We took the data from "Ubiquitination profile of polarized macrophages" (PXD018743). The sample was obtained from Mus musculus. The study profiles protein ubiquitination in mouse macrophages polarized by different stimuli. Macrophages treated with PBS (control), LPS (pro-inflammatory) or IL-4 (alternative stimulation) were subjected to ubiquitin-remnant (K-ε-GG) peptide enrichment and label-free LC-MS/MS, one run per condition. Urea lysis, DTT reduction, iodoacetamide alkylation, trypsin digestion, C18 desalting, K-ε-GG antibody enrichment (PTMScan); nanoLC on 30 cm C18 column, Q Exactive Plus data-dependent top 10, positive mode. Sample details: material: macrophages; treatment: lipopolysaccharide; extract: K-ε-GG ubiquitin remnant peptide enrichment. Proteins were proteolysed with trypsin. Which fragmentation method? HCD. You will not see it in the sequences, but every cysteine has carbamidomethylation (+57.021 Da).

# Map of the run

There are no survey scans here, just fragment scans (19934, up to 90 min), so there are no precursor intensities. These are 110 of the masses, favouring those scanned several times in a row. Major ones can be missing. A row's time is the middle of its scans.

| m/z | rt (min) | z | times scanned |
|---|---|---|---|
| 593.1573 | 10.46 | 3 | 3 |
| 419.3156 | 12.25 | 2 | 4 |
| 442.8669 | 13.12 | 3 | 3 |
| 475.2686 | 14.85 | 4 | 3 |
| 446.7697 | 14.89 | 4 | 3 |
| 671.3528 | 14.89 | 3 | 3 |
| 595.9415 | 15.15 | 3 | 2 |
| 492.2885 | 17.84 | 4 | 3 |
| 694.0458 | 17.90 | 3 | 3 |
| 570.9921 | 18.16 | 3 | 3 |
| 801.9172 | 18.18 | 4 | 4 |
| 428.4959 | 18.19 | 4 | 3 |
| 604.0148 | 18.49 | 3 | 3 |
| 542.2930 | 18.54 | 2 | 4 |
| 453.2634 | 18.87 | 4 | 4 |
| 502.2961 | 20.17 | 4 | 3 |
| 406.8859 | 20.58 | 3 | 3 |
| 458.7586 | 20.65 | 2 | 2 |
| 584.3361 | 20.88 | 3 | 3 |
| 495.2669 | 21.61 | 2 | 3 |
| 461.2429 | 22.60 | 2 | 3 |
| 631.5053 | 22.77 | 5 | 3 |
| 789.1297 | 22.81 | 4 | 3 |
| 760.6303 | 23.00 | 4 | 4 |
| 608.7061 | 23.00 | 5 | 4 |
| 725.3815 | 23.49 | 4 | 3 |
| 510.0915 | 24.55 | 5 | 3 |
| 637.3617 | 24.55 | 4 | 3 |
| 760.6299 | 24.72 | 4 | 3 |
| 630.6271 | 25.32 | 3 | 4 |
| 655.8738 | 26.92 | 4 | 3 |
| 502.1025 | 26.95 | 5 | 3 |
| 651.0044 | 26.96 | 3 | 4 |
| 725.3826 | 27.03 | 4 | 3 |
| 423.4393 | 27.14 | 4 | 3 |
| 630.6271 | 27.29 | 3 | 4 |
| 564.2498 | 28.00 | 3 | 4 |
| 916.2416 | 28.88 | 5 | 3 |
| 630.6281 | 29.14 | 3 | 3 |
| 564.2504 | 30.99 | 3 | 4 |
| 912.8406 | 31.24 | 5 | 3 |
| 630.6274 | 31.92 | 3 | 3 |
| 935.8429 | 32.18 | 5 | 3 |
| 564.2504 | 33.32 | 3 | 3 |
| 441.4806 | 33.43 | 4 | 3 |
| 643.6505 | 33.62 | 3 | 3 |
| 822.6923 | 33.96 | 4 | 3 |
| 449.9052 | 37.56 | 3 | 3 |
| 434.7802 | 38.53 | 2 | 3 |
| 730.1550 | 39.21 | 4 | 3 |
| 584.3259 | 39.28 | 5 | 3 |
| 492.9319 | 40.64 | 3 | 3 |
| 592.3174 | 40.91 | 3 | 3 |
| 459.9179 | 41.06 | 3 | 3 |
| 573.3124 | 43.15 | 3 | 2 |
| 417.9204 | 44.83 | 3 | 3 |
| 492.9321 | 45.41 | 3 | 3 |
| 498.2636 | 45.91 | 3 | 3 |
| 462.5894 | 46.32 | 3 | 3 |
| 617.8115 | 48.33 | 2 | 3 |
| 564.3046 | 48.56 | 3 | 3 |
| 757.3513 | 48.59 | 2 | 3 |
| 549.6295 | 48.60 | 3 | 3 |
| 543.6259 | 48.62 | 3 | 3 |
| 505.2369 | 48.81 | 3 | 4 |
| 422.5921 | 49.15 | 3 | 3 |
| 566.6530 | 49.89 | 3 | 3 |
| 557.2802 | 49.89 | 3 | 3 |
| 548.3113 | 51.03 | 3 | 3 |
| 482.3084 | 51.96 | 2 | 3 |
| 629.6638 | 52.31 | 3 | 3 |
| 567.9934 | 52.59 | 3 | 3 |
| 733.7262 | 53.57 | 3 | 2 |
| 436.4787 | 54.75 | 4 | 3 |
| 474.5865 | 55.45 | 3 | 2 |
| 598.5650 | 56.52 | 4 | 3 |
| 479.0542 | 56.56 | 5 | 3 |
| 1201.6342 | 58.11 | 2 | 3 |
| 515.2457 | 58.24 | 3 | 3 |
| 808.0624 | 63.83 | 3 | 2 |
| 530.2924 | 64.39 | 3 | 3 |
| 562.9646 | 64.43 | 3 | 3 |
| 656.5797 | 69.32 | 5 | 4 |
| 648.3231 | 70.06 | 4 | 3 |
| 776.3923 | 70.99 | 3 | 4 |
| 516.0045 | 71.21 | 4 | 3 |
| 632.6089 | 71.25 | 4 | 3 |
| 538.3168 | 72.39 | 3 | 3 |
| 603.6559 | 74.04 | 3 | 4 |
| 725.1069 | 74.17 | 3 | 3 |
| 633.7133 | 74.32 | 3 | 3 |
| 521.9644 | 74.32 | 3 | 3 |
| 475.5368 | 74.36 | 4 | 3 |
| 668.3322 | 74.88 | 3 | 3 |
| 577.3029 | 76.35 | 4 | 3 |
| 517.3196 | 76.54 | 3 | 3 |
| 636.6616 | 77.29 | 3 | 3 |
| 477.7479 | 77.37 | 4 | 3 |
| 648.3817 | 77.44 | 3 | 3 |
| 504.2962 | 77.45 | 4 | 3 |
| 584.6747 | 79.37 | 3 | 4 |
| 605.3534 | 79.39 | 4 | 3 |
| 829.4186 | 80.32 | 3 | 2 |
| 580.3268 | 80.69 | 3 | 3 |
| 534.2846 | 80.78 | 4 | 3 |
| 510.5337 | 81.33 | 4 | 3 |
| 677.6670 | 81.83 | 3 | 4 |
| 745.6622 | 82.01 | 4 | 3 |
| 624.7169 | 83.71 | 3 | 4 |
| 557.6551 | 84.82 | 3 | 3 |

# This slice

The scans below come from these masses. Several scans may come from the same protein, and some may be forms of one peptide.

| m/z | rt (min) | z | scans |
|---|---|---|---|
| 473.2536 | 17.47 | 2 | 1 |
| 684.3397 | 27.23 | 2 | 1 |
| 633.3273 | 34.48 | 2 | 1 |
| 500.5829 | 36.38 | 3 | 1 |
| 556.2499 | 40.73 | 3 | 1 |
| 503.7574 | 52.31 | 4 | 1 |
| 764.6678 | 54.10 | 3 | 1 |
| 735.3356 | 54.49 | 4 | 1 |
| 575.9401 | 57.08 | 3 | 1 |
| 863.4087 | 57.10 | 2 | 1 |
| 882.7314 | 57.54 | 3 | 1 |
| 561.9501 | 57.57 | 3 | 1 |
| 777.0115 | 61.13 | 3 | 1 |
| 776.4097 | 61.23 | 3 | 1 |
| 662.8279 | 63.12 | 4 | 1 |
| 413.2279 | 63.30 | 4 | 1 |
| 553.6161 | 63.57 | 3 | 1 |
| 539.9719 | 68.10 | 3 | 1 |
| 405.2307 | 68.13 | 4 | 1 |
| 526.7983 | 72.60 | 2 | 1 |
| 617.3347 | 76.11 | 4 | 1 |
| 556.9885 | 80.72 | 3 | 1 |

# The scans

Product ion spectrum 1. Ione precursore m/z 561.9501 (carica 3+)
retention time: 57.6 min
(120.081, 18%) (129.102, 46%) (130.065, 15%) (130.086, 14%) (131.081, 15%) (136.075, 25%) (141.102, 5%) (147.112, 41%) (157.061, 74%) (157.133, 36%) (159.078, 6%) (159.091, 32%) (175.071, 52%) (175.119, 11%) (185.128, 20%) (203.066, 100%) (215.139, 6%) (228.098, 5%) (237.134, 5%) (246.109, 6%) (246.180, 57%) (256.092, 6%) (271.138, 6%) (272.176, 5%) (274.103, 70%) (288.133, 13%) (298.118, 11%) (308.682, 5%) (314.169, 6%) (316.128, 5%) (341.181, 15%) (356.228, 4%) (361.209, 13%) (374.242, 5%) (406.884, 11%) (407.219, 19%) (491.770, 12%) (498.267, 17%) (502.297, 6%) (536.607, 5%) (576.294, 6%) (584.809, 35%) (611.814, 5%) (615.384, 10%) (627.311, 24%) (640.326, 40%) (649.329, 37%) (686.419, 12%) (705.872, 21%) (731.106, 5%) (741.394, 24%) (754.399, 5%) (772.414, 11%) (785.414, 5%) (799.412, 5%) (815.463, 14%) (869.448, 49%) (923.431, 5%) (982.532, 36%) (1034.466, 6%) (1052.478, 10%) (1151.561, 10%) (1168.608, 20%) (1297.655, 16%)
Peptide candidates:
1) SDAIEWLK[GG]EHDVK [firm, 99%]
Source protein: Asparagine--tRNA ligase, cytoplasmic (Nars1, Q8BP47)
Fragment annotation: 129.102 (y_1-H2O) | 130.086 (y_1-NH3) | 147.112 (y_1) | 157.133 (internal AI-CO) | 159.091 (imm(W)) | 175.071 (a_2) | 185.128 (internal AI) | 203.066 (b_2) | 246.109 (a_3) | 246.180 (y_2) | 256.092 (b_3-H2O) | 274.103 (b_3) | 288.133 (internal EW-CO) | 298.118 (internal EW-H2O) | 314.169 (internal AIE) | 316.128 (internal EW) | 356.228 (internal LK[GG]) | 361.209 (y_3) | 491.770 (y_7²⁺) | 498.267 (y_4) | 576.294 (y_8-NH3²⁺) | 584.809 (y_8²⁺) | 627.311 (y_5) | 640.326 (y_9-H2O²⁺) | 649.329 (y_9²⁺) | 705.872 (y_10²⁺) | 741.394 (y_11²⁺) | 869.448 (y_6) | 982.532 (y_7) | 1168.608 (y_8) | 1297.655 (y_9)

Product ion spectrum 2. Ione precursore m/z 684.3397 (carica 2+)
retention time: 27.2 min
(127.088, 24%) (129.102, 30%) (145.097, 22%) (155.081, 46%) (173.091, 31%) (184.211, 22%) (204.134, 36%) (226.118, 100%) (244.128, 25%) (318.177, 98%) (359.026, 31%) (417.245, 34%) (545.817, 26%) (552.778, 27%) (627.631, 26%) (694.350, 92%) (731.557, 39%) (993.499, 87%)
Peptide candidates:
1) ATAMGK[GG]NYVNGK [firm, 99%]
Source protein: Proteasome subunit alpha type-2 (Psma2, P49722)
Fragment annotation: 129.102 (y_1-H2O) | 145.097 (a_2) | 155.081 (b_2-H2O) | 173.091 (b_2) | 204.134 (y_2) | 226.118 (b_3-H2O) | 244.128 (b_3) | 318.177 (y_3) | 417.245 (y_4) | 694.350 (y_6)

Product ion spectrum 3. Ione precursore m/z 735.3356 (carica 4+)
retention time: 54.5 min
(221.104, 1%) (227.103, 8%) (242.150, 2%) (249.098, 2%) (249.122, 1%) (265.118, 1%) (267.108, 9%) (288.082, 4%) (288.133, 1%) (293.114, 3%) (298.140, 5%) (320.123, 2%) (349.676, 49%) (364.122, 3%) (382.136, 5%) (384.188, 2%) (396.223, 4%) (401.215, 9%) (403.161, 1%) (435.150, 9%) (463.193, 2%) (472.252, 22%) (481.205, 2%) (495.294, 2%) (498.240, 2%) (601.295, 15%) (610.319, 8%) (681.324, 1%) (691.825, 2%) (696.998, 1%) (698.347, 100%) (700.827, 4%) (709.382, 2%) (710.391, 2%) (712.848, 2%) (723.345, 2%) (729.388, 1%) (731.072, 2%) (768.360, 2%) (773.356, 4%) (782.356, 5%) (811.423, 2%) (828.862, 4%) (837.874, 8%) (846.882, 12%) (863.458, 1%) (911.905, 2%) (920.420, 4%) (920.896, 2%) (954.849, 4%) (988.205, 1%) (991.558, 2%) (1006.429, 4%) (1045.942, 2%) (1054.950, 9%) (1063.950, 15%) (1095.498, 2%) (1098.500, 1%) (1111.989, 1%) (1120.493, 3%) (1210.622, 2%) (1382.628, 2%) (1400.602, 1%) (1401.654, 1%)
Peptide candidates:
1) EHDVK[GG]KEDGTFYEFGDDIPEAPER via the M+1 peak [good, 90%]
2) EHDVKK[GG]EDGTFYEFGDDIPEAPER via the M+1 peak [speculative, 10%]
The doubt is over which residue is modified.
Source protein: Asparagine--tRNA ligase, cytoplasmic (Nars1, Q8BP47)
Fragment annotation (top candidate): 227.103 (internal PE) | 249.098 (b_2-H2O) | 249.122 (internal TF) | 265.118 (internal YE-CO) | 267.108 (b_2) | 288.082 (internal GDD) | 293.114 (internal YE) | 298.140 (internal PEA) | 320.123 (internal FGD) | 349.676 (y_6²⁺) | 364.122 (b_3-H2O) | 382.136 (b_3) | 384.188 (y_3-NH3) | 401.215 (y_3) | 435.150 (internal FGDD) | 463.193 (b_4-H2O) | 472.252 (y_4) | 481.205 (b_4) | 601.295 (y_5) | 681.324 (y_6-NH3) | 691.825 (b_11-H2O²⁺) | 698.347 (y_6) | 700.827 (b_11²⁺) | 723.345 (b_5) | 773.356 (b_12-H2O²⁺) | 782.356 (b_12²⁺) | 811.423 (y_7) | 837.874 (b_13-H2O²⁺) | 846.882 (b_13²⁺) | 911.905 (b_14-NH3²⁺) | 920.420 (b_14²⁺) | 1006.429 (b_16²⁺) | 1054.950 (b_17-H2O²⁺) | 1063.950 (b_17²⁺) | 1095.498 (b_8) | 1098.500 (y_10) | 1111.989 (b_18-NH3²⁺) | 1120.493 (b_18²⁺) | 1382.628 (b_11-H2O)

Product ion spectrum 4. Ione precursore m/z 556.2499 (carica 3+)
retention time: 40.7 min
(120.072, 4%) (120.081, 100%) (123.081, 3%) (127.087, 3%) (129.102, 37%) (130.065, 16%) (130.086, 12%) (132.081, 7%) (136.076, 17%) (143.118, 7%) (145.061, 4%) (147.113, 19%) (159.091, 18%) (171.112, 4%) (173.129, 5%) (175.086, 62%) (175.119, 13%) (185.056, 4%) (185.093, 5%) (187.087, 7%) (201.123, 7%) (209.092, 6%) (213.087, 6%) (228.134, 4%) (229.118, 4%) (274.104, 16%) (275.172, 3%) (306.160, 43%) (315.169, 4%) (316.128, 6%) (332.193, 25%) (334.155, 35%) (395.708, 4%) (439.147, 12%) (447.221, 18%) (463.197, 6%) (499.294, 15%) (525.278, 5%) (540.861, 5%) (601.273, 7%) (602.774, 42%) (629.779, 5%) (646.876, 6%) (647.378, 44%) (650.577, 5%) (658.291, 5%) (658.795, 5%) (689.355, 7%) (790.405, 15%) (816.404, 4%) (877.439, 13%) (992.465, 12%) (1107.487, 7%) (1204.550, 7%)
Peptide candidates:
1) FWEPDDSTK[GG]DGQK [firm, 99%]
Source protein: Pumilio homolog 2 (Pum2, Q80U58)
Fragment annotation: 120.081 (imm(F)) | 129.102 (y_1-H2O) | 130.086 (y_1-NH3) | 147.113 (y_1) | 159.091 (imm(W)) | 185.093 (internal PD-CO) | 213.087 (internal PD) | 275.172 (y_2) | 306.160 (a_2) | 315.169 (y_3-NH3) | 316.128 (internal WE) | 332.193 (y_3) | 334.155 (b_2) | 395.708 (y_6²⁺) | 447.221 (y_4) | 463.197 (b_3) | 602.774 (y_10²⁺) | 658.291 (y_11-H2O²⁺) | 658.795 (y_11-H2O²⁺+i) | 689.355 (y_5) | 790.405 (y_6) | 877.439 (y_7) | 992.465 (y_8) | 1107.487 (y_9) | 1204.550 (y_10)

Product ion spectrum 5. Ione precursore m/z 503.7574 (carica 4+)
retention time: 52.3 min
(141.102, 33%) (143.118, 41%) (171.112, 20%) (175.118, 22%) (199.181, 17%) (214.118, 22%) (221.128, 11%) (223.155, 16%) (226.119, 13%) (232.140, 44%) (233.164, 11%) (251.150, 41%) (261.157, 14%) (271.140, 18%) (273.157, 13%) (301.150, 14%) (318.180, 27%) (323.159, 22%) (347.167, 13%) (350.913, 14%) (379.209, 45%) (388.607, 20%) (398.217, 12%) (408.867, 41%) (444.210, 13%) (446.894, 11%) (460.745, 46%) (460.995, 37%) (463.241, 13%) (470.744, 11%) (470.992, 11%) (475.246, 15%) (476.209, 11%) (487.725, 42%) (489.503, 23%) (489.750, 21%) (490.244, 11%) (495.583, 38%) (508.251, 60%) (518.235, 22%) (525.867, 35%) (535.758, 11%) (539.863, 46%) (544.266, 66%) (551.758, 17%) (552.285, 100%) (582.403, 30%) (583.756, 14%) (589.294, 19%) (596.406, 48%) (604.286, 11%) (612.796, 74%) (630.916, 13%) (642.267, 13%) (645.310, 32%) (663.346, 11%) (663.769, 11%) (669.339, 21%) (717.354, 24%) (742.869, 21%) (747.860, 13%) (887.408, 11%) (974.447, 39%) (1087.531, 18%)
Peptide candidates:
1) DK[GG]GIFLHLSNQHEFGR [firm, 99%]
Source protein: Multifunctional procollagen lysine hydroxylase and glycosyltransferase LH3 (Plod3, Q9R0E1)
Fragment annotation: 143.118 (internal GI-CO) | 171.112 (internal GI) | 175.118 (y_1) | 223.155 (internal LH-CO) | 232.140 (y_2) | 233.164 (internal IF-CO) | 251.150 (internal LH) | 261.157 (internal IF) | 318.180 (internal GIF) | 323.159 (y_5²⁺) | 379.209 (y_3) | 398.217 (internal FLH) | 408.867 (y_10³⁺) | 444.210 (y_7²⁺) | 487.725 (y_8²⁺) | 490.244 (y_4-H2O) | 495.583 (y_12³⁺) | 508.251 (y_4) | 535.758 (y_9-NH3²⁺) | 544.266 (y_9²⁺) | 552.285 (y_14³⁺) | 604.286 (y_10-NH3²⁺) | 612.796 (y_10²⁺) | 645.310 (y_5) | 669.339 (y_11²⁺) | 742.869 (y_12²⁺) | 887.408 (y_7) | 974.447 (y_8) | 1087.531 (y_9)

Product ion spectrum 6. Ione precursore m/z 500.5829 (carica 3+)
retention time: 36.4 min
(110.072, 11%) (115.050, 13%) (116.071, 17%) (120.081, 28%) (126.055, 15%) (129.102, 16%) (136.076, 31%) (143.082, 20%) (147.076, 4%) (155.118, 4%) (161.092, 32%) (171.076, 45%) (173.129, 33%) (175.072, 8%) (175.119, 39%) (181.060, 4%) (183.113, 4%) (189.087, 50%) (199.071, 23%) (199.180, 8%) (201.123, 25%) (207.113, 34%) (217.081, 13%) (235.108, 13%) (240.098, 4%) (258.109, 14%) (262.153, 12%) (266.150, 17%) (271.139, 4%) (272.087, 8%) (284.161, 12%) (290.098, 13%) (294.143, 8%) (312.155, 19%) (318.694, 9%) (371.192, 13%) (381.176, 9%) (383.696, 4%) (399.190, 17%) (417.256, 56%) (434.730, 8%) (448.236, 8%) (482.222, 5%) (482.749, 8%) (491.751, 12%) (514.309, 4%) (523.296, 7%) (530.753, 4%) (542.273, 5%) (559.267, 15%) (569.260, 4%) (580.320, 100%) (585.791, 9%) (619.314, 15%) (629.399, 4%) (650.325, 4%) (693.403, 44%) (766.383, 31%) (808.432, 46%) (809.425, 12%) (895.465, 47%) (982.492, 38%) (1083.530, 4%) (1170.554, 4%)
Peptide candidates:
1) ESLSTSSDLYK[GG]R [firm, 99%]
Source protein: Pumilio homolog 2 (Pum2, Q80U58)
Fragment annotation: 136.076 (imm(Y)) | 147.076 (internal SS-CO) | 173.129 (internal SL-CO) | 175.072 (internal SS) | 175.119 (y_1) | 183.113 (internal SL-H2O) | 189.087 (a_2) | 199.071 (b_2-H2O) | 201.123 (internal SL) | 217.081 (b_2) | 272.087 (internal SSD-H2O) | 290.098 (internal SSD) | 312.155 (b_3-H2O) | 399.190 (b_4-H2O) | 417.256 (y_2) | 448.236 (y_6²⁺) | 482.749 (y_7-H2O²⁺) | 491.751 (y_7²⁺) | 542.273 (y_8²⁺) | 580.320 (y_3) | 585.791 (y_9²⁺) | 693.403 (y_4) | 808.432 (y_5) | 895.465 (y_6) | 982.492 (y_7) | 1083.530 (y_8)

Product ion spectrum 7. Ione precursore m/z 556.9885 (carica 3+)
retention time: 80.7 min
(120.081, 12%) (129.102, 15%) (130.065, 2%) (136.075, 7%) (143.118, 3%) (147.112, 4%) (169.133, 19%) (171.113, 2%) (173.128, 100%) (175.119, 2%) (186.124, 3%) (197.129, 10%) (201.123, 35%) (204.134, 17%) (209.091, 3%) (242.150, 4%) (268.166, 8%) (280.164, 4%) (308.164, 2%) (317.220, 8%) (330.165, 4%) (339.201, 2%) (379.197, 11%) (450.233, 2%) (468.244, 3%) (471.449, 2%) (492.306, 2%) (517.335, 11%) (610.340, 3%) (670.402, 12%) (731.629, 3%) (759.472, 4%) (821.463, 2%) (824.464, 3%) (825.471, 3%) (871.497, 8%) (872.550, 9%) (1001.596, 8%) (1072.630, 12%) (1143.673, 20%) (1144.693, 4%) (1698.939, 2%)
Peptide candidates: unassigned

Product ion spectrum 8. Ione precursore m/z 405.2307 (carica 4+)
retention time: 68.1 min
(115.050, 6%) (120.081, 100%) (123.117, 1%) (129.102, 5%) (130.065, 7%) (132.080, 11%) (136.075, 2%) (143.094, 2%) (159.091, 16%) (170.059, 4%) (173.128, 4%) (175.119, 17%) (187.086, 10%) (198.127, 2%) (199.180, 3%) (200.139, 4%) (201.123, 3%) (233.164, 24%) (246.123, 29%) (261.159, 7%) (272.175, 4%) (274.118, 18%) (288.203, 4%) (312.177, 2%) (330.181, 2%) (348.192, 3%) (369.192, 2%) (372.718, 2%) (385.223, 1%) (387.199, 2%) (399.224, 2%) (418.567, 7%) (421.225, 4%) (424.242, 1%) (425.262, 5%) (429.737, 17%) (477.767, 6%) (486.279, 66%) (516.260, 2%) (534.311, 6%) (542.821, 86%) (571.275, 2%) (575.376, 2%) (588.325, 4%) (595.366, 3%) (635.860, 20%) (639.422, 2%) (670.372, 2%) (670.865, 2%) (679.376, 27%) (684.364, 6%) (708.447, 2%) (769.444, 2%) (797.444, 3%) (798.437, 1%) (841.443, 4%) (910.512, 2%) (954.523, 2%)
Peptide candidates:
1) FLSWILNRYHIR [firm, 99%]
Source protein: Asparagine--tRNA ligase, cytoplasmic (Nars1, Q8BP47)
Fragment annotation: 120.081 (imm(F)) | 136.075 (imm(Y)) | 159.091 (imm(W)) | 173.128 (internal LS-CO) | 175.119 (y_1) | 201.123 (internal LS) | 233.164 (a_2) | 246.123 (internal SW-CO) | 261.159 (b_2) | 274.118 (internal SW) | 288.203 (y_2) | 330.181 (b_3-H2O) | 348.192 (b_3) | 369.192 (internal LSW-H2O) | 372.718 (y_5²⁺) | 387.199 (internal LSW) | 421.225 (y_6-NH3²⁺) | 424.242 (y_9³⁺) | 425.262 (y_3) | 429.737 (y_6²⁺) | 477.767 (y_7-NH3²⁺) | 486.279 (y_7²⁺) | 516.260 (b_4-H2O) | 534.311 (y_8-NH3²⁺) | 542.821 (y_8²⁺) | 571.275 (internal NRYH) | 588.325 (y_4) | 635.860 (y_9²⁺) | 670.372 (y_10-H2O²⁺) | 670.865 (y_10-NH3²⁺) | 679.376 (y_10²⁺) | 841.443 (y_6-NH3) | 954.523 (y_7-NH3)

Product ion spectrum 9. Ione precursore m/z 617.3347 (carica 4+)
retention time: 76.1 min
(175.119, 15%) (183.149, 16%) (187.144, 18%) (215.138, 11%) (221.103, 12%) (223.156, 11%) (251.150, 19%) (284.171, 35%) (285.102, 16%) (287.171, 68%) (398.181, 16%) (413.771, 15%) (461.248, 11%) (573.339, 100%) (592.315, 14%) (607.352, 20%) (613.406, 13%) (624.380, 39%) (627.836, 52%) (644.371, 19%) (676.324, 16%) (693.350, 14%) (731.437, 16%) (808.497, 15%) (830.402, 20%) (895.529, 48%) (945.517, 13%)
Peptide candidates:
1) M[Oxidation]HIFKPVSVQAMWSALQVLHK [good, 90%]
Source protein: Protein phosphatase Slingshot homolog 1 (Ssh1, Q76I79)
Fragment annotation: 221.103 (b_2-CH4SO) | 223.156 (internal HI-CO) | 251.150 (internal HI) | 284.171 (y_2) | 285.102 (b_2) | 398.181 (b_3) | 592.315 (b_10²⁺) | 607.352 (y_5-NH3) | 624.380 (y_5) | 627.836 (b_11²⁺) | 693.350 (b_12²⁺) | 808.497 (y_7) | 895.529 (y_8)

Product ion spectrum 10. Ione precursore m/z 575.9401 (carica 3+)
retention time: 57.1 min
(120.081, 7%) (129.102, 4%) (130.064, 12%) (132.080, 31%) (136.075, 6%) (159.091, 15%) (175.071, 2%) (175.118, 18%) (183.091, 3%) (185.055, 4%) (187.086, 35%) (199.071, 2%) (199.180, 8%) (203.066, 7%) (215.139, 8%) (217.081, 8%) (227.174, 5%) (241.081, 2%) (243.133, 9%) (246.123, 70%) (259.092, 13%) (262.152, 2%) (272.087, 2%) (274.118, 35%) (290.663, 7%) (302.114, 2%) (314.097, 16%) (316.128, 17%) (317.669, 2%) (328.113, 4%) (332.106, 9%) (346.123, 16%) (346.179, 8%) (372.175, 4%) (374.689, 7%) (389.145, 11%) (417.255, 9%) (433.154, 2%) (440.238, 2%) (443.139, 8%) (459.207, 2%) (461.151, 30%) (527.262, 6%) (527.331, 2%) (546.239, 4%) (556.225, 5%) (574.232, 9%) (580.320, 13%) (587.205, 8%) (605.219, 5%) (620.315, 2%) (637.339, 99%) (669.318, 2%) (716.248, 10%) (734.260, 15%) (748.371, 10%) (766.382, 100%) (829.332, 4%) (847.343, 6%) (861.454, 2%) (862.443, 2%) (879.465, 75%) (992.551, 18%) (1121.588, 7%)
Peptide candidates:
1) SWDSEEILEGYK[GG]R [firm, 99%]
Source protein: Asparagine--tRNA ligase, cytoplasmic (Nars1, Q8BP47)
Fragment annotation: 136.075 (imm(Y)) | 159.091 (imm(W)) | 175.071 (internal DS-CO) | 175.118 (y_1) | 185.055 (internal DS-H2O) | 199.071 (internal SE-H2O) | 199.180 (internal IL-CO) | 203.066 (internal DS) | 215.139 (internal EI-CO) | 217.081 (internal SE) | 227.174 (internal IL) | 241.081 (internal EE-H2O) | 243.133 (internal EI) | 246.123 (a_2) | 259.092 (internal EE) | 274.118 (b_2) | 290.663 (y_3²⁺) | 302.114 (internal WD) | 314.097 (internal DSE-H2O) | 328.113 (internal SEE-H2O) | 332.106 (internal DSE) | 346.123 (internal SEE) | 372.175 (internal EEI) | 374.689 (y_5-H2O²⁺) | 389.145 (b_3) | 417.255 (y_2) | 440.238 (y_6²⁺) | 459.207 (internal SEEI) | 461.151 (internal DSEE) | 580.320 (y_3) | 587.205 (b_5-H2O) | 605.219 (b_5) | 620.315 (y_4-NH3) | 637.339 (y_4) | 716.248 (b_6-H2O) | 734.260 (b_6) | 748.371 (y_5-H2O) | 766.382 (y_5) | 829.332 (b_7-H2O) | 847.343 (b_7) | 861.454 (y_6-H2O) | 862.443 (y_6-NH3) | 879.465 (y_6) | 992.551 (y_7) | 1121.588 (y_8)

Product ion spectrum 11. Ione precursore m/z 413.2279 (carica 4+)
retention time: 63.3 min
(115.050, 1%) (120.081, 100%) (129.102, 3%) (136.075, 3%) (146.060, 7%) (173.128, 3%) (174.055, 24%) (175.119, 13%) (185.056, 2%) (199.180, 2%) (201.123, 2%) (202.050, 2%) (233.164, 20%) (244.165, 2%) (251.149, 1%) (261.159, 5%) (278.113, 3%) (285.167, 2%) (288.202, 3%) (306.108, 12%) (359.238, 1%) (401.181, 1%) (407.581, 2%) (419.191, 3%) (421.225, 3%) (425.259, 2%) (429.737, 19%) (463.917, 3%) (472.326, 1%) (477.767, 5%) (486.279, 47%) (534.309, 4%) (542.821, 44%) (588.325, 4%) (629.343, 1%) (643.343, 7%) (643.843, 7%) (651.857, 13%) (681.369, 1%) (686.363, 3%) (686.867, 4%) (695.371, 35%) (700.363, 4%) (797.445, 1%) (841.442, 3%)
Against scan 8, the neutral mass is about 31.99 Da heavier. The peaks in common include scan 8's b_2, y_1, y_2, y_3, y_4, y_6²⁺, y_7²⁺ and y_8²⁺. Shifted by that mass, divided by the ion's charge: that scan's y_9²⁺ to 651.857, y_10²⁺ to 695.371.
Peptide candidates:
1) FLSW[Dioxidation]ILNRYHIR [good, 90%]
Source protein: Asparagine--tRNA ligase, cytoplasmic (Nars1, Q8BP47)
Fragment annotation: 120.081 (imm(F)) | 136.075 (imm(Y)) | 173.128 (internal LS-CO) | 175.119 (y_1) | 201.123 (internal LS) | 233.164 (a_2) | 251.149 (internal HI) | 261.159 (b_2) | 278.113 (internal SW[Dioxidation]-CO) | 288.202 (y_2) | 306.108 (internal SW[Dioxidation]) | 401.181 (internal LSW[Dioxidation]-H2O) | 419.191 (internal LSW[Dioxidation]) | 421.225 (y_6-NH3²⁺) | 425.259 (y_3) | 429.737 (y_6²⁺) | 463.917 (y_10³⁺) | 477.767 (y_7-NH3²⁺) | 486.279 (y_7²⁺) | 534.309 (y_8-NH3²⁺) | 542.821 (y_8²⁺) | 588.325 (y_4) | 643.343 (y_9-NH3²⁺) | 643.843 (y_9-NH3²⁺+i) | 651.857 (y_9²⁺) | 686.363 (y_10-H2O²⁺) | 686.867 (y_10-H2O²⁺+i) | 695.371 (y_10²⁺) | 841.442 (y_6-NH3)

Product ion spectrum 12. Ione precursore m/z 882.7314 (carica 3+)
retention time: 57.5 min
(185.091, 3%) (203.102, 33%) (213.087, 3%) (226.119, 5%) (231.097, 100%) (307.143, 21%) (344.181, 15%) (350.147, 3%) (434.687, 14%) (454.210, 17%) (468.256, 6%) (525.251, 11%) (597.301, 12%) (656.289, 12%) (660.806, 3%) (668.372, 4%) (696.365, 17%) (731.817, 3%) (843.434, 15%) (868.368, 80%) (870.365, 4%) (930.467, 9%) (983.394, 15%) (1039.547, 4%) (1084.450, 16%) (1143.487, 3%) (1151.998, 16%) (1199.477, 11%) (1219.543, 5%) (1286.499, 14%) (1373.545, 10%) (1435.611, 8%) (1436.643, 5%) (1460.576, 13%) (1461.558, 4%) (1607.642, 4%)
Peptide candidates:
1) TELPQK[GG]EVFSSSDTDPDMAFCK [firm, 99%]
Source protein: Multifunctional procollagen lysine hydroxylase and glycosyltransferase LH3 (Plod3, Q9R0E1)
Fragment annotation: 203.102 (a_2) | 213.087 (b_2-H2O) | 226.119 (internal PQ) | 231.097 (b_2) | 307.143 (y_2) | 344.181 (b_3) | 434.687 (y_7²⁺) | 454.210 (y_3) | 468.256 (internal PQK[GG]) | 525.251 (y_4) | 597.301 (internal PQK[GG]E) | 656.289 (y_5) | 696.365 (internal PQK[GG]EV) | 843.434 (internal PQK[GG]EVF) | 868.368 (y_7) | 983.394 (y_8) | 1039.547 (b_8) | 1084.450 (y_9) | 1143.487 (y_19-NH3²⁺) | 1151.998 (y_19²⁺) | 1199.477 (y_10) | 1286.499 (y_11) | 1373.545 (y_12) | 1460.576 (y_13) | 1607.642 (y_14)

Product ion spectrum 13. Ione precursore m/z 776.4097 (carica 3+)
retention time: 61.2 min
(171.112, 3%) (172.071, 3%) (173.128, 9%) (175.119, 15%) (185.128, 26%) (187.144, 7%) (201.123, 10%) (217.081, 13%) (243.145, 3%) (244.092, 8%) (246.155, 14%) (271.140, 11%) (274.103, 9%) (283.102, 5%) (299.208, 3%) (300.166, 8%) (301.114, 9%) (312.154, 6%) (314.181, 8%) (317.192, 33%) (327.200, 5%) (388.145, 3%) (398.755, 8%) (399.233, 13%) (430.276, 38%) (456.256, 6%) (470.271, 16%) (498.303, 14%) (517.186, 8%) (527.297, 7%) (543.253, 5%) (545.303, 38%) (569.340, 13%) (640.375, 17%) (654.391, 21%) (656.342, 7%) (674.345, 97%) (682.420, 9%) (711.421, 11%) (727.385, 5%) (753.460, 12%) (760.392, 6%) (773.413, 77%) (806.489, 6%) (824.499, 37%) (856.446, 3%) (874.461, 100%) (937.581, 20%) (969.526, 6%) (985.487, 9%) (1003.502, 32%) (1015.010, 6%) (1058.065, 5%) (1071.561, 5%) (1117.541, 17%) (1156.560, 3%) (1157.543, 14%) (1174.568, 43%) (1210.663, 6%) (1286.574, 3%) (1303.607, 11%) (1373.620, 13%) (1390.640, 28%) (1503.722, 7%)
Peptide candidates:
1) AIAK[GG]GVGIISEGNETVEDIAAR [firm, 99%]
Source protein: Sodium/potassium-transporting ATPase subunit alpha-1 (Atp1a1, Q8VDN2) (or a close relative)
Fragment annotation: 171.112 (internal GI) | 172.071 (internal GN) | 173.128 (internal IS-CO) | 175.119 (y_1) | 185.128 (b_2) | 201.123 (internal IS) | 217.081 (internal SE) | 244.092 (internal NE) | 246.155 (y_2) | 274.103 (internal SEG) | 283.102 (internal EGN-H2O) | 300.166 (y_3-NH3) | 301.114 (internal EGN) | 314.181 (internal AK[GG]) | 317.192 (y_3) | 327.200 (internal GVGI) | 388.145 (internal SEGN) | 399.233 (internal K[GG]GV) | 430.276 (y_4) | 456.256 (internal K[GG]GVG) | 470.271 (internal AK[GG]GV) | 498.303 (b_4) | 527.297 (y_5-H2O) | 545.303 (y_5) | 654.391 (b_6) | 674.345 (y_6) | 727.385 (b_14²⁺) | 773.413 (y_7) | 806.489 (b_8-H2O) | 824.499 (b_8) | 856.446 (y_8-H2O) | 874.461 (y_8) | 937.581 (b_9) | 985.487 (y_9-H2O) | 1003.502 (y_9) | 1117.541 (y_10) | 1156.560 (y_11-H2O) | 1157.543 (y_11-NH3) | 1174.568 (y_11) | 1286.574 (y_12-NH3) | 1303.607 (y_12) | 1373.620 (y_13-NH3) | 1390.640 (y_13) | 1503.722 (y_14)

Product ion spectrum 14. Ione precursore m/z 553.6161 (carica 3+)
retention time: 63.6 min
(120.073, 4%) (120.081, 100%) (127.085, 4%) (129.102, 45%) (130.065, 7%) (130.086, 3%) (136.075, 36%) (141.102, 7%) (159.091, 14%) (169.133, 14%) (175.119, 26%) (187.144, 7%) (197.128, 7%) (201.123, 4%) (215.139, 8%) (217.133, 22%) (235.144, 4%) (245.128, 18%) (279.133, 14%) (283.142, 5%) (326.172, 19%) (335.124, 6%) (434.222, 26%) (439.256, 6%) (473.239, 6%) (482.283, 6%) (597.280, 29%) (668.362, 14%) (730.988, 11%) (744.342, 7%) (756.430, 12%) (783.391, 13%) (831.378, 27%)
Peptide candidates:
1) FPVEIK[GG]SFYMQR [firm, 99%]
Source protein: Asparagine--tRNA ligase, cytoplasmic (Nars1, Q8BP47)
Fragment annotation: 120.081 (imm(F)) | 136.075 (imm(Y)) | 169.133 (internal PV-CO) | 175.119 (y_1) | 197.128 (internal PV) | 217.133 (a_2) | 245.128 (b_2) | 326.172 (internal PVE) | 434.222 (y_3) | 439.256 (internal PVEI) | 473.239 (b_4) | 597.280 (y_4) | 744.342 (y_5) | 831.378 (y_6)

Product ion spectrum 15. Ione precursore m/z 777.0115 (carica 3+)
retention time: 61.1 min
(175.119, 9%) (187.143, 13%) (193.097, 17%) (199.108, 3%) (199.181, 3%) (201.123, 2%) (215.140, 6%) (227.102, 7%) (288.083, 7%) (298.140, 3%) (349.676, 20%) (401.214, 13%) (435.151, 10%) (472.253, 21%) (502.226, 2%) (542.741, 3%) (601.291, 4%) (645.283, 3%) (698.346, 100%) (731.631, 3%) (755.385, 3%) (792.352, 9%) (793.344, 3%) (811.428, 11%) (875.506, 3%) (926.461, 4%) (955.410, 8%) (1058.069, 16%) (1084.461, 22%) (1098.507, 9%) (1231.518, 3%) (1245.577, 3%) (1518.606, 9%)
Peptide candidates:
1) K[GG]EDGTFYEFGDDIPEAPER [firm, 99%]
Source protein: Asparagine--tRNA ligase, cytoplasmic (Nars1, Q8BP47)
Fragment annotation: 175.119 (y_1) | 199.108 (internal PE-CO) | 227.102 (internal PE) | 288.083 (internal GDD) | 298.140 (internal PEA) | 349.676 (y_6²⁺) | 401.214 (y_3) | 435.151 (internal FGDD) | 472.253 (y_4) | 542.741 (b_8²⁺) | 601.291 (y_5) | 645.283 (b_5) | 698.346 (y_6) | 792.352 (b_6) | 811.428 (y_7) | 926.461 (y_8) | 955.410 (b_7) | 1084.461 (b_8) | 1098.507 (y_10) | 1231.518 (b_9) | 1245.577 (y_11) | 1518.606 (b_12)

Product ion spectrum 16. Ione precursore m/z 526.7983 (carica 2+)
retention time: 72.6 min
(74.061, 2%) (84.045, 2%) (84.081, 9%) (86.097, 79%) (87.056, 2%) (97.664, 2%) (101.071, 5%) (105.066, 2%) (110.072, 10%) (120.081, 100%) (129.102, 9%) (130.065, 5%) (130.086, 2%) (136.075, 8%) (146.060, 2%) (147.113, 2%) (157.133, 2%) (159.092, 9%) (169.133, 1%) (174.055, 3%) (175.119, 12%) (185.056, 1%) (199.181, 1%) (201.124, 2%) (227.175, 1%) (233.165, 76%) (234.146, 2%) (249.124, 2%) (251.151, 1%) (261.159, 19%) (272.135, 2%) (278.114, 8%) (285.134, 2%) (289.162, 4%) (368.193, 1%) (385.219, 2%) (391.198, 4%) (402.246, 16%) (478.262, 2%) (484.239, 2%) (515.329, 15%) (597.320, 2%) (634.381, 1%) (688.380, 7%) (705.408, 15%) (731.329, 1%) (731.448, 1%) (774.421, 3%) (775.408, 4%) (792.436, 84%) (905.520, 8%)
Peptide candidates:
1) FLSW[Trp->Kynurenin]ILNR [good, 90%]
Source protein: Asparagine--tRNA ligase, cytoplasmic (Nars1, Q8BP47)
Fragment annotation: 86.097 (imm(L/I)) | 87.056 (imm(N)) | 120.081 (imm(F)) | 159.092 (imm(W)) | 175.119 (y_1) | 199.181 (internal IL-CO) | 201.124 (internal LS) | 227.175 (internal IL) | 233.165 (a_2) | 261.159 (b_2) | 272.135 (y_2-NH3) | 278.114 (internal SW[Trp->Kynurenin]) | 289.162 (y_2) | 385.219 (y_3-NH3) | 391.198 (internal LSW[Trp->Kynurenin]) | 402.246 (y_3) | 515.329 (y_4) | 688.380 (y_5-NH3) | 705.408 (y_5) | 774.421 (y_6-H2O) | 775.408 (y_6-NH3) | 792.436 (y_6) | 905.520 (y_7)

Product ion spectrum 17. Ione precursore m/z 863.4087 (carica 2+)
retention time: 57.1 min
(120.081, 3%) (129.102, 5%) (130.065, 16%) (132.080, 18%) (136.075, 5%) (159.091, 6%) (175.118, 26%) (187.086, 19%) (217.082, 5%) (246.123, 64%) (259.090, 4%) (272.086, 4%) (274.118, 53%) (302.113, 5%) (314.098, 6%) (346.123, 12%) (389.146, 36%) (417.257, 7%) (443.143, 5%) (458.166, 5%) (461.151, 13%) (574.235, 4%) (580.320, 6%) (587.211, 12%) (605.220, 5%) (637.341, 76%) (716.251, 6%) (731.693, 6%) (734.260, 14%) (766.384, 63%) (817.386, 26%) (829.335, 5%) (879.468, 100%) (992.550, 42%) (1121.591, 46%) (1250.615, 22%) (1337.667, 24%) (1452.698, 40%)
The same neutral mass as scan 10, at another charge and at about the same time. Recurring here: that scan's y_1, y_2, y_3, y_4, y_5, y_6, y_7 and y_8.
Peptide candidates:
1) SWDSEEILEGYK[GG]R [firm, 99%]
Source protein: Asparagine--tRNA ligase, cytoplasmic (Nars1, Q8BP47)
Fragment annotation: 136.075 (imm(Y)) | 159.091 (imm(W)) | 175.118 (y_1) | 217.082 (internal SE) | 246.123 (a_2) | 259.090 (internal EE) | 274.118 (b_2) | 302.113 (internal WD) | 346.123 (internal SEE) | 389.146 (b_3) | 417.257 (y_2) | 458.166 (b_4-H2O) | 461.151 (internal DSEE) | 580.320 (y_3) | 587.211 (b_5-H2O) | 605.220 (b_5) | 637.341 (y_4) | 716.251 (b_6-H2O) | 734.260 (b_6) | 766.384 (y_5) | 829.335 (b_7-H2O) | 879.468 (y_6) | 992.550 (y_7) | 1121.591 (y_8) | 1337.667 (y_10) | 1452.698 (y_11)

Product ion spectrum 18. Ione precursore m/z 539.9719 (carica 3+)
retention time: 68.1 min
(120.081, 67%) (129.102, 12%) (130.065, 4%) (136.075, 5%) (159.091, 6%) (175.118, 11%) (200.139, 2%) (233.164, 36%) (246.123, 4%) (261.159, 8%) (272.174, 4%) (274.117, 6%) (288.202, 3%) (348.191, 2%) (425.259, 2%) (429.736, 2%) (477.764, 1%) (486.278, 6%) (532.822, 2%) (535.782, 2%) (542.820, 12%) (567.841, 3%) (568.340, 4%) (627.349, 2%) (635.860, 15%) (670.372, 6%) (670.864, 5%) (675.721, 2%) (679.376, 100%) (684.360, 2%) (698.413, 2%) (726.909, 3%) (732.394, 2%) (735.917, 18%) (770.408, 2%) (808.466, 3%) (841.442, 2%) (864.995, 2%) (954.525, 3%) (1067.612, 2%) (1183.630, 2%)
The same neutral mass as scan 8, at another charge and at about the same time. Recurring here: that scan's y_1, y_2, y_3, y_6²⁺, y_7²⁺, y_8²⁺, y_9²⁺ and y_10²⁺.
Peptide candidates:
1) FLSWILNRYHIR [firm, 99%]
Source protein: Asparagine--tRNA ligase, cytoplasmic (Nars1, Q8BP47)
Fragment annotation: 120.081 (imm(F)) | 136.075 (imm(Y)) | 159.091 (imm(W)) | 175.118 (y_1) | 233.164 (a_2) | 246.123 (internal SW-CO) | 261.159 (b_2) | 274.117 (internal SW) | 288.202 (y_2) | 348.191 (b_3) | 425.259 (y_3) | 429.736 (y_6²⁺) | 477.764 (y_7-NH3²⁺) | 486.278 (y_7²⁺) | 542.820 (y_8²⁺) | 627.349 (y_9-NH3²⁺) | 635.860 (y_9²⁺) | 670.372 (y_10-H2O²⁺) | 670.864 (y_10-NH3²⁺) | 679.376 (y_10²⁺) | 726.909 (y_11-H2O²⁺) | 735.917 (y_11²⁺) | 841.442 (y_6-NH3) | 954.525 (y_7-NH3) | 1067.612 (y_8-NH3)

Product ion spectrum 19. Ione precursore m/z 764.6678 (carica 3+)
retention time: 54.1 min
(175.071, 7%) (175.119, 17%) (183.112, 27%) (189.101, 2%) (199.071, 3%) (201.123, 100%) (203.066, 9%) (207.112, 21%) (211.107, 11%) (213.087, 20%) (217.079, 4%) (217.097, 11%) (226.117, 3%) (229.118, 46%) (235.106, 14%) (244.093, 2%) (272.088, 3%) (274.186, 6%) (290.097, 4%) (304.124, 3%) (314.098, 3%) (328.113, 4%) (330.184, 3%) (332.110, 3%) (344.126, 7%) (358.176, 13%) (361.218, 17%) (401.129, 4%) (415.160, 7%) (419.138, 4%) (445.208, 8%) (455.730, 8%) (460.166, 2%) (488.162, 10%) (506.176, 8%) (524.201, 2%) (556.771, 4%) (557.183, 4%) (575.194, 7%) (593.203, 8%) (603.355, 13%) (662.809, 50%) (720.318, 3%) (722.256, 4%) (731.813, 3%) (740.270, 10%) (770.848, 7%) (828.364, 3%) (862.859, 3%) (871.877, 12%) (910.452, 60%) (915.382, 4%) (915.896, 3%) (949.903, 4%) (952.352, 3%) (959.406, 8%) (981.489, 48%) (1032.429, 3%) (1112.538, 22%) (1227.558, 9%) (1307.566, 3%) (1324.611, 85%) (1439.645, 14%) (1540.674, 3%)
Peptide candidates:
1) EVFSSSDTDPDMAFCK[GG]SVR [firm, 99%]
Source protein: Multifunctional procollagen lysine hydroxylase and glycosyltransferase LH3 (Plod3, Q9R0E1)
Fragment annotation: 175.071 (internal SS) | 175.119 (y_1) | 199.071 (internal DT-H2O) | 201.123 (a_2) | 203.066 (internal SD) | 207.112 (internal FS-CO) | 211.107 (b_2-H2O) | 213.087 (internal DP) | 217.079 (internal DT) | 217.097 (internal FS-H2O) | 229.118 (b_2) | 235.106 (internal FS) | 272.088 (internal SSD-H2O) | 274.186 (y_2) | 290.097 (internal SSD) | 314.098 (internal DTD-H2O) | 328.113 (internal DPD) | 332.110 (internal DTD) | 344.126 (internal PDM) | 358.176 (b_3-H2O) | 361.218 (y_3) | 419.138 (internal SDTD) | 445.208 (b_4-H2O) | 455.730 (y_6²⁺) | 556.771 (y_8²⁺) | 603.355 (y_4) | 662.809 (y_10²⁺) | 720.318 (y_11²⁺) | 770.848 (y_12²⁺) | 828.364 (y_13²⁺) | 862.859 (y_14-H2O²⁺) | 871.877 (y_14²⁺) | 910.452 (y_6) | 915.382 (y_15²⁺) | 949.903 (y_16-H2O²⁺) | 981.489 (y_7) | 1032.429 (y_17²⁺) | 1112.538 (y_8) | 1227.558 (y_9) | 1307.566 (y_10-NH3) | 1324.611 (y_10) | 1439.645 (y_11) | 1540.674 (y_12)

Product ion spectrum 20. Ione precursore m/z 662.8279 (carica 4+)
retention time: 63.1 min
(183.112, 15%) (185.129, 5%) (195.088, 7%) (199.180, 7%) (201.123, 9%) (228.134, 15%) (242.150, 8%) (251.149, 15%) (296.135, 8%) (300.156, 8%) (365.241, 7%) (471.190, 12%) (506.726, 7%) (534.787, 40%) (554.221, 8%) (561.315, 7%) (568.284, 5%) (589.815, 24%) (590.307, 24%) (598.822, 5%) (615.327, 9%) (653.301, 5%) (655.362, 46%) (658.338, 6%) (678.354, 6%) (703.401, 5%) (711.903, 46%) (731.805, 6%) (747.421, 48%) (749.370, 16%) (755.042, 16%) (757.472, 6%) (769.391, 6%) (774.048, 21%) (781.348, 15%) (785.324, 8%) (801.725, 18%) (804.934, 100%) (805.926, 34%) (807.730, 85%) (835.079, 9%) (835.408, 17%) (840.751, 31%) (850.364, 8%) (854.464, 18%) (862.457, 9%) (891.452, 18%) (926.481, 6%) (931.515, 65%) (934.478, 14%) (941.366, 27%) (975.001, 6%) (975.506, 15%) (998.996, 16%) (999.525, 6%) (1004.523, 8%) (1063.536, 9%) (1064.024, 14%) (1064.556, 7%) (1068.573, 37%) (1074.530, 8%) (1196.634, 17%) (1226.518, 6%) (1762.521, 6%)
Peptide candidates:
1) GAVTGHEECVDALLQHGAK[GG]CLLR [firm, 99%]
Source protein: Serine/threonine-protein phosphatase 6 regulatory ankyrin repeat subunit A (Ankrd28, Q505D1)
Fragment annotation: 183.112 (internal VT-H2O) | 185.129 (internal AL) | 195.088 (internal GH) | 201.123 (internal VT) | 228.134 (b_3) | 242.150 (internal LQ) | 296.135 (internal TGH) | 300.156 (internal DAL) | 471.190 (b_9²⁺) | 534.787 (y_8²⁺) | 561.315 (y_4) | 590.307 (y_9-NH3²⁺) | 598.822 (y_9²⁺) | 655.362 (y_10²⁺) | 658.338 (p-H2O⁴⁺) | 703.401 (y_11-NH3²⁺) | 711.903 (y_11²⁺) | 747.421 (y_12²⁺) | 755.042 (y_18³⁺) | 774.048 (y_19³⁺) | 781.348 (b_8) | 804.934 (y_13²⁺) | 807.730 (y_20³⁺) | 840.751 (y_21³⁺) | 854.464 (y_14²⁺) | 931.515 (y_7) | 934.478 (y_15²⁺) | 941.366 (b_9) | 998.996 (y_16²⁺) | 1063.536 (y_17²⁺) | 1068.573 (y_8) | 1196.634 (y_9) | 1226.518 (b_12)

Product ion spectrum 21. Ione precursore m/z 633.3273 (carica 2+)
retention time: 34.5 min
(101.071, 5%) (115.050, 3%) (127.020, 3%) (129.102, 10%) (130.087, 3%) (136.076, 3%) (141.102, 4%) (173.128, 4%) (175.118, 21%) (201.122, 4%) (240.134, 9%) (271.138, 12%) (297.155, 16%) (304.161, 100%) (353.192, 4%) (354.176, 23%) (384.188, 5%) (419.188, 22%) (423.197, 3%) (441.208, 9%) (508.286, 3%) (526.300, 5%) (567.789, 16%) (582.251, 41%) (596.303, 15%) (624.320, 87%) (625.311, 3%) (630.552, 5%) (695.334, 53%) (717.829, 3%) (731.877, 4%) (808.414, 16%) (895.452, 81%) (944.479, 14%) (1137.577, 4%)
Peptide candidates:
1) QK[GG]SILYDER [firm, 99%]
Source protein: Proteasome subunit alpha type-2 (Psma2, P49722)
Fragment annotation: 101.071 (a_1) | 136.076 (imm(Y)) | 173.128 (internal SI-CO) | 175.118 (y_1) | 201.122 (internal SI) | 304.161 (y_2) | 353.192 (b_2-H2O) | 354.176 (b_2-NH3) | 419.188 (y_3) | 441.208 (b_3-NH3) | 582.251 (y_4) | 624.320 (p-H2O²⁺) | 695.334 (y_5) | 808.414 (y_6) | 895.452 (y_7) | 944.479 (b_7-H2O) | 1137.577 (y_8)

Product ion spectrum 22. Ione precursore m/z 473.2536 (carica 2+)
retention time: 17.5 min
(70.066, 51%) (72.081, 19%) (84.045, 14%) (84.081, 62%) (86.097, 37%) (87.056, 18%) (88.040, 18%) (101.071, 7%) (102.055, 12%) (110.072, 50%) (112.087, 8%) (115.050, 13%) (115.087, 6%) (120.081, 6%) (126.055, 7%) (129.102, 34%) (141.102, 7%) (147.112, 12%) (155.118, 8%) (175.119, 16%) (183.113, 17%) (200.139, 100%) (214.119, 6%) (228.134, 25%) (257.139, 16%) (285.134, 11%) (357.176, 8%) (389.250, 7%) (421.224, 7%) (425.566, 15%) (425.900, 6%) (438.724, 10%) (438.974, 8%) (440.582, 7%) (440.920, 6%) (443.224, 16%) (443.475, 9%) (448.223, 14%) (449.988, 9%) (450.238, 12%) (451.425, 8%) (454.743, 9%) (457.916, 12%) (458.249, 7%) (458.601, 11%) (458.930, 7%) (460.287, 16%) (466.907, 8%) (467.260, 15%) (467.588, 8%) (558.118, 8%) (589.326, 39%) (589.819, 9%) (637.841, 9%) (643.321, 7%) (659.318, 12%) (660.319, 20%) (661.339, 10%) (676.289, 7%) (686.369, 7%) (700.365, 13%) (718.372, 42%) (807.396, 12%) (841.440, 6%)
Peptide candidates:
1) NLEEAK[GG]K [firm, 99%]
Source protein: Asparagine--tRNA ligase, cytoplasmic (Nars1, Q8BP47)
Fragment annotation: 84.045 (imm(E-H2O)) | 84.081 (imm(K-NH3)) | 86.097 (imm(L/I)) | 87.056 (a_1) | 102.055 (imm(E)) | 129.102 (y_1-H2O) | 147.112 (y_1) | 200.139 (a_2) | 228.134 (b_2) | 357.176 (b_3) | 389.250 (y_2) | 443.224 (internal EAK[GG]) | 460.287 (y_3) | 589.326 (y_4) | 700.365 (y_5-H2O) | 718.372 (y_5)

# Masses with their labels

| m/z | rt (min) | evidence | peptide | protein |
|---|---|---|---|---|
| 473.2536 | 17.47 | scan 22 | NLEEAK[GG]K | Nars1 |
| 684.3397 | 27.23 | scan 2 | ATAMGK[GG]NYVNGK | Psma2 |
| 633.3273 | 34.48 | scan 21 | QK[GG]SILYDER | Psma2 |
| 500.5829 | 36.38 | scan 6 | ESLSTSSDLYK[GG]R | Pum2 |
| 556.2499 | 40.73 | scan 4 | FWEPDDSTK[GG]DGQK | Pum2 |
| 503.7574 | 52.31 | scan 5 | DK[GG]GIFLHLSNQHEFGR | Plod3 |
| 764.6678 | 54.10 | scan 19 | EVFSSSDTDPDMAFCK[GG]SVR | Plod3 |
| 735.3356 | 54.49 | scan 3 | EHDVK[GG]KEDGTFYEFGDDIPEAPER via the M+1 peak (site uncertain) | Nars1 |
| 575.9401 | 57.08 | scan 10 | SWDSEEILEGYK[GG]R | Nars1 |
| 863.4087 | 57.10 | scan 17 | SWDSEEILEGYK[GG]R | Nars1 |
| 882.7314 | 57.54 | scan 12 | TELPQK[GG]EVFSSSDTDPDMAFCK | Plod3 |
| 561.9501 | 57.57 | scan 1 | SDAIEWLK[GG]EHDVK | Nars1 |
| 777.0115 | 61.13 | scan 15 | K[GG]EDGTFYEFGDDIPEAPER | Nars1 |
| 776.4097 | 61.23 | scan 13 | AIAK[GG]GVGIISEGNETVEDIAAR | Atp1a1 (or a close relative) |
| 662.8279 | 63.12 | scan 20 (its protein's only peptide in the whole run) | GAVTGHEECVDALLQHGAK[GG]CLLR | Ankrd28 (rests on one peptide) |
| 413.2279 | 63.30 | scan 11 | FLSW[Dioxidation]ILNRYHIR | Nars1 |
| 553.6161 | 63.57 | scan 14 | FPVEIK[GG]SFYMQR | Nars1 |
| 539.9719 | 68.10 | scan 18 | FLSWILNRYHIR | Nars1 |
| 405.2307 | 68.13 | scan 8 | FLSWILNRYHIR | Nars1 |
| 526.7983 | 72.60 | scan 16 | FLSW[Trp->Kynurenin]ILNR | Nars1 |
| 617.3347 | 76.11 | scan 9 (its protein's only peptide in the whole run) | M[Oxidation]HIFKPVSVQAMWSALQVLHK | Ssh1 (rests on one peptide) |
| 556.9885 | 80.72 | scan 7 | unknown | - |

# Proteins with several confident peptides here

- Scans 1, 3, 8, 10, 11, 14, 15, 16, 17, 18 and 22: 8 peptides of Asparagine--tRNA ligase, cytoplasmic (Nars1, Q8BP47). These scans cover residues 105-111, 405-436, 451-462, 490-502 and 534-545 of its 559 residues.
- Scans 2 and 21: 2 peptides of Proteasome subunit alpha type-2 (Psma2, P49722). These scans cover residues 52-60 and 160-171 of its 234 residues.
- Scans 4 and 6: 2 peptides of Pumilio homolog 2 (Pum2, Q80U58). These scans cover residues 24-36 and 586-597 of its 1066 residues.
- Scans 5, 12 and 19: 3 peptides of Multifunctional procollagen lysine hydroxylase and glycosyltransferase LH3 (Plod3, Q9R0E1). These scans cover residues 477-517 of its 741 residues.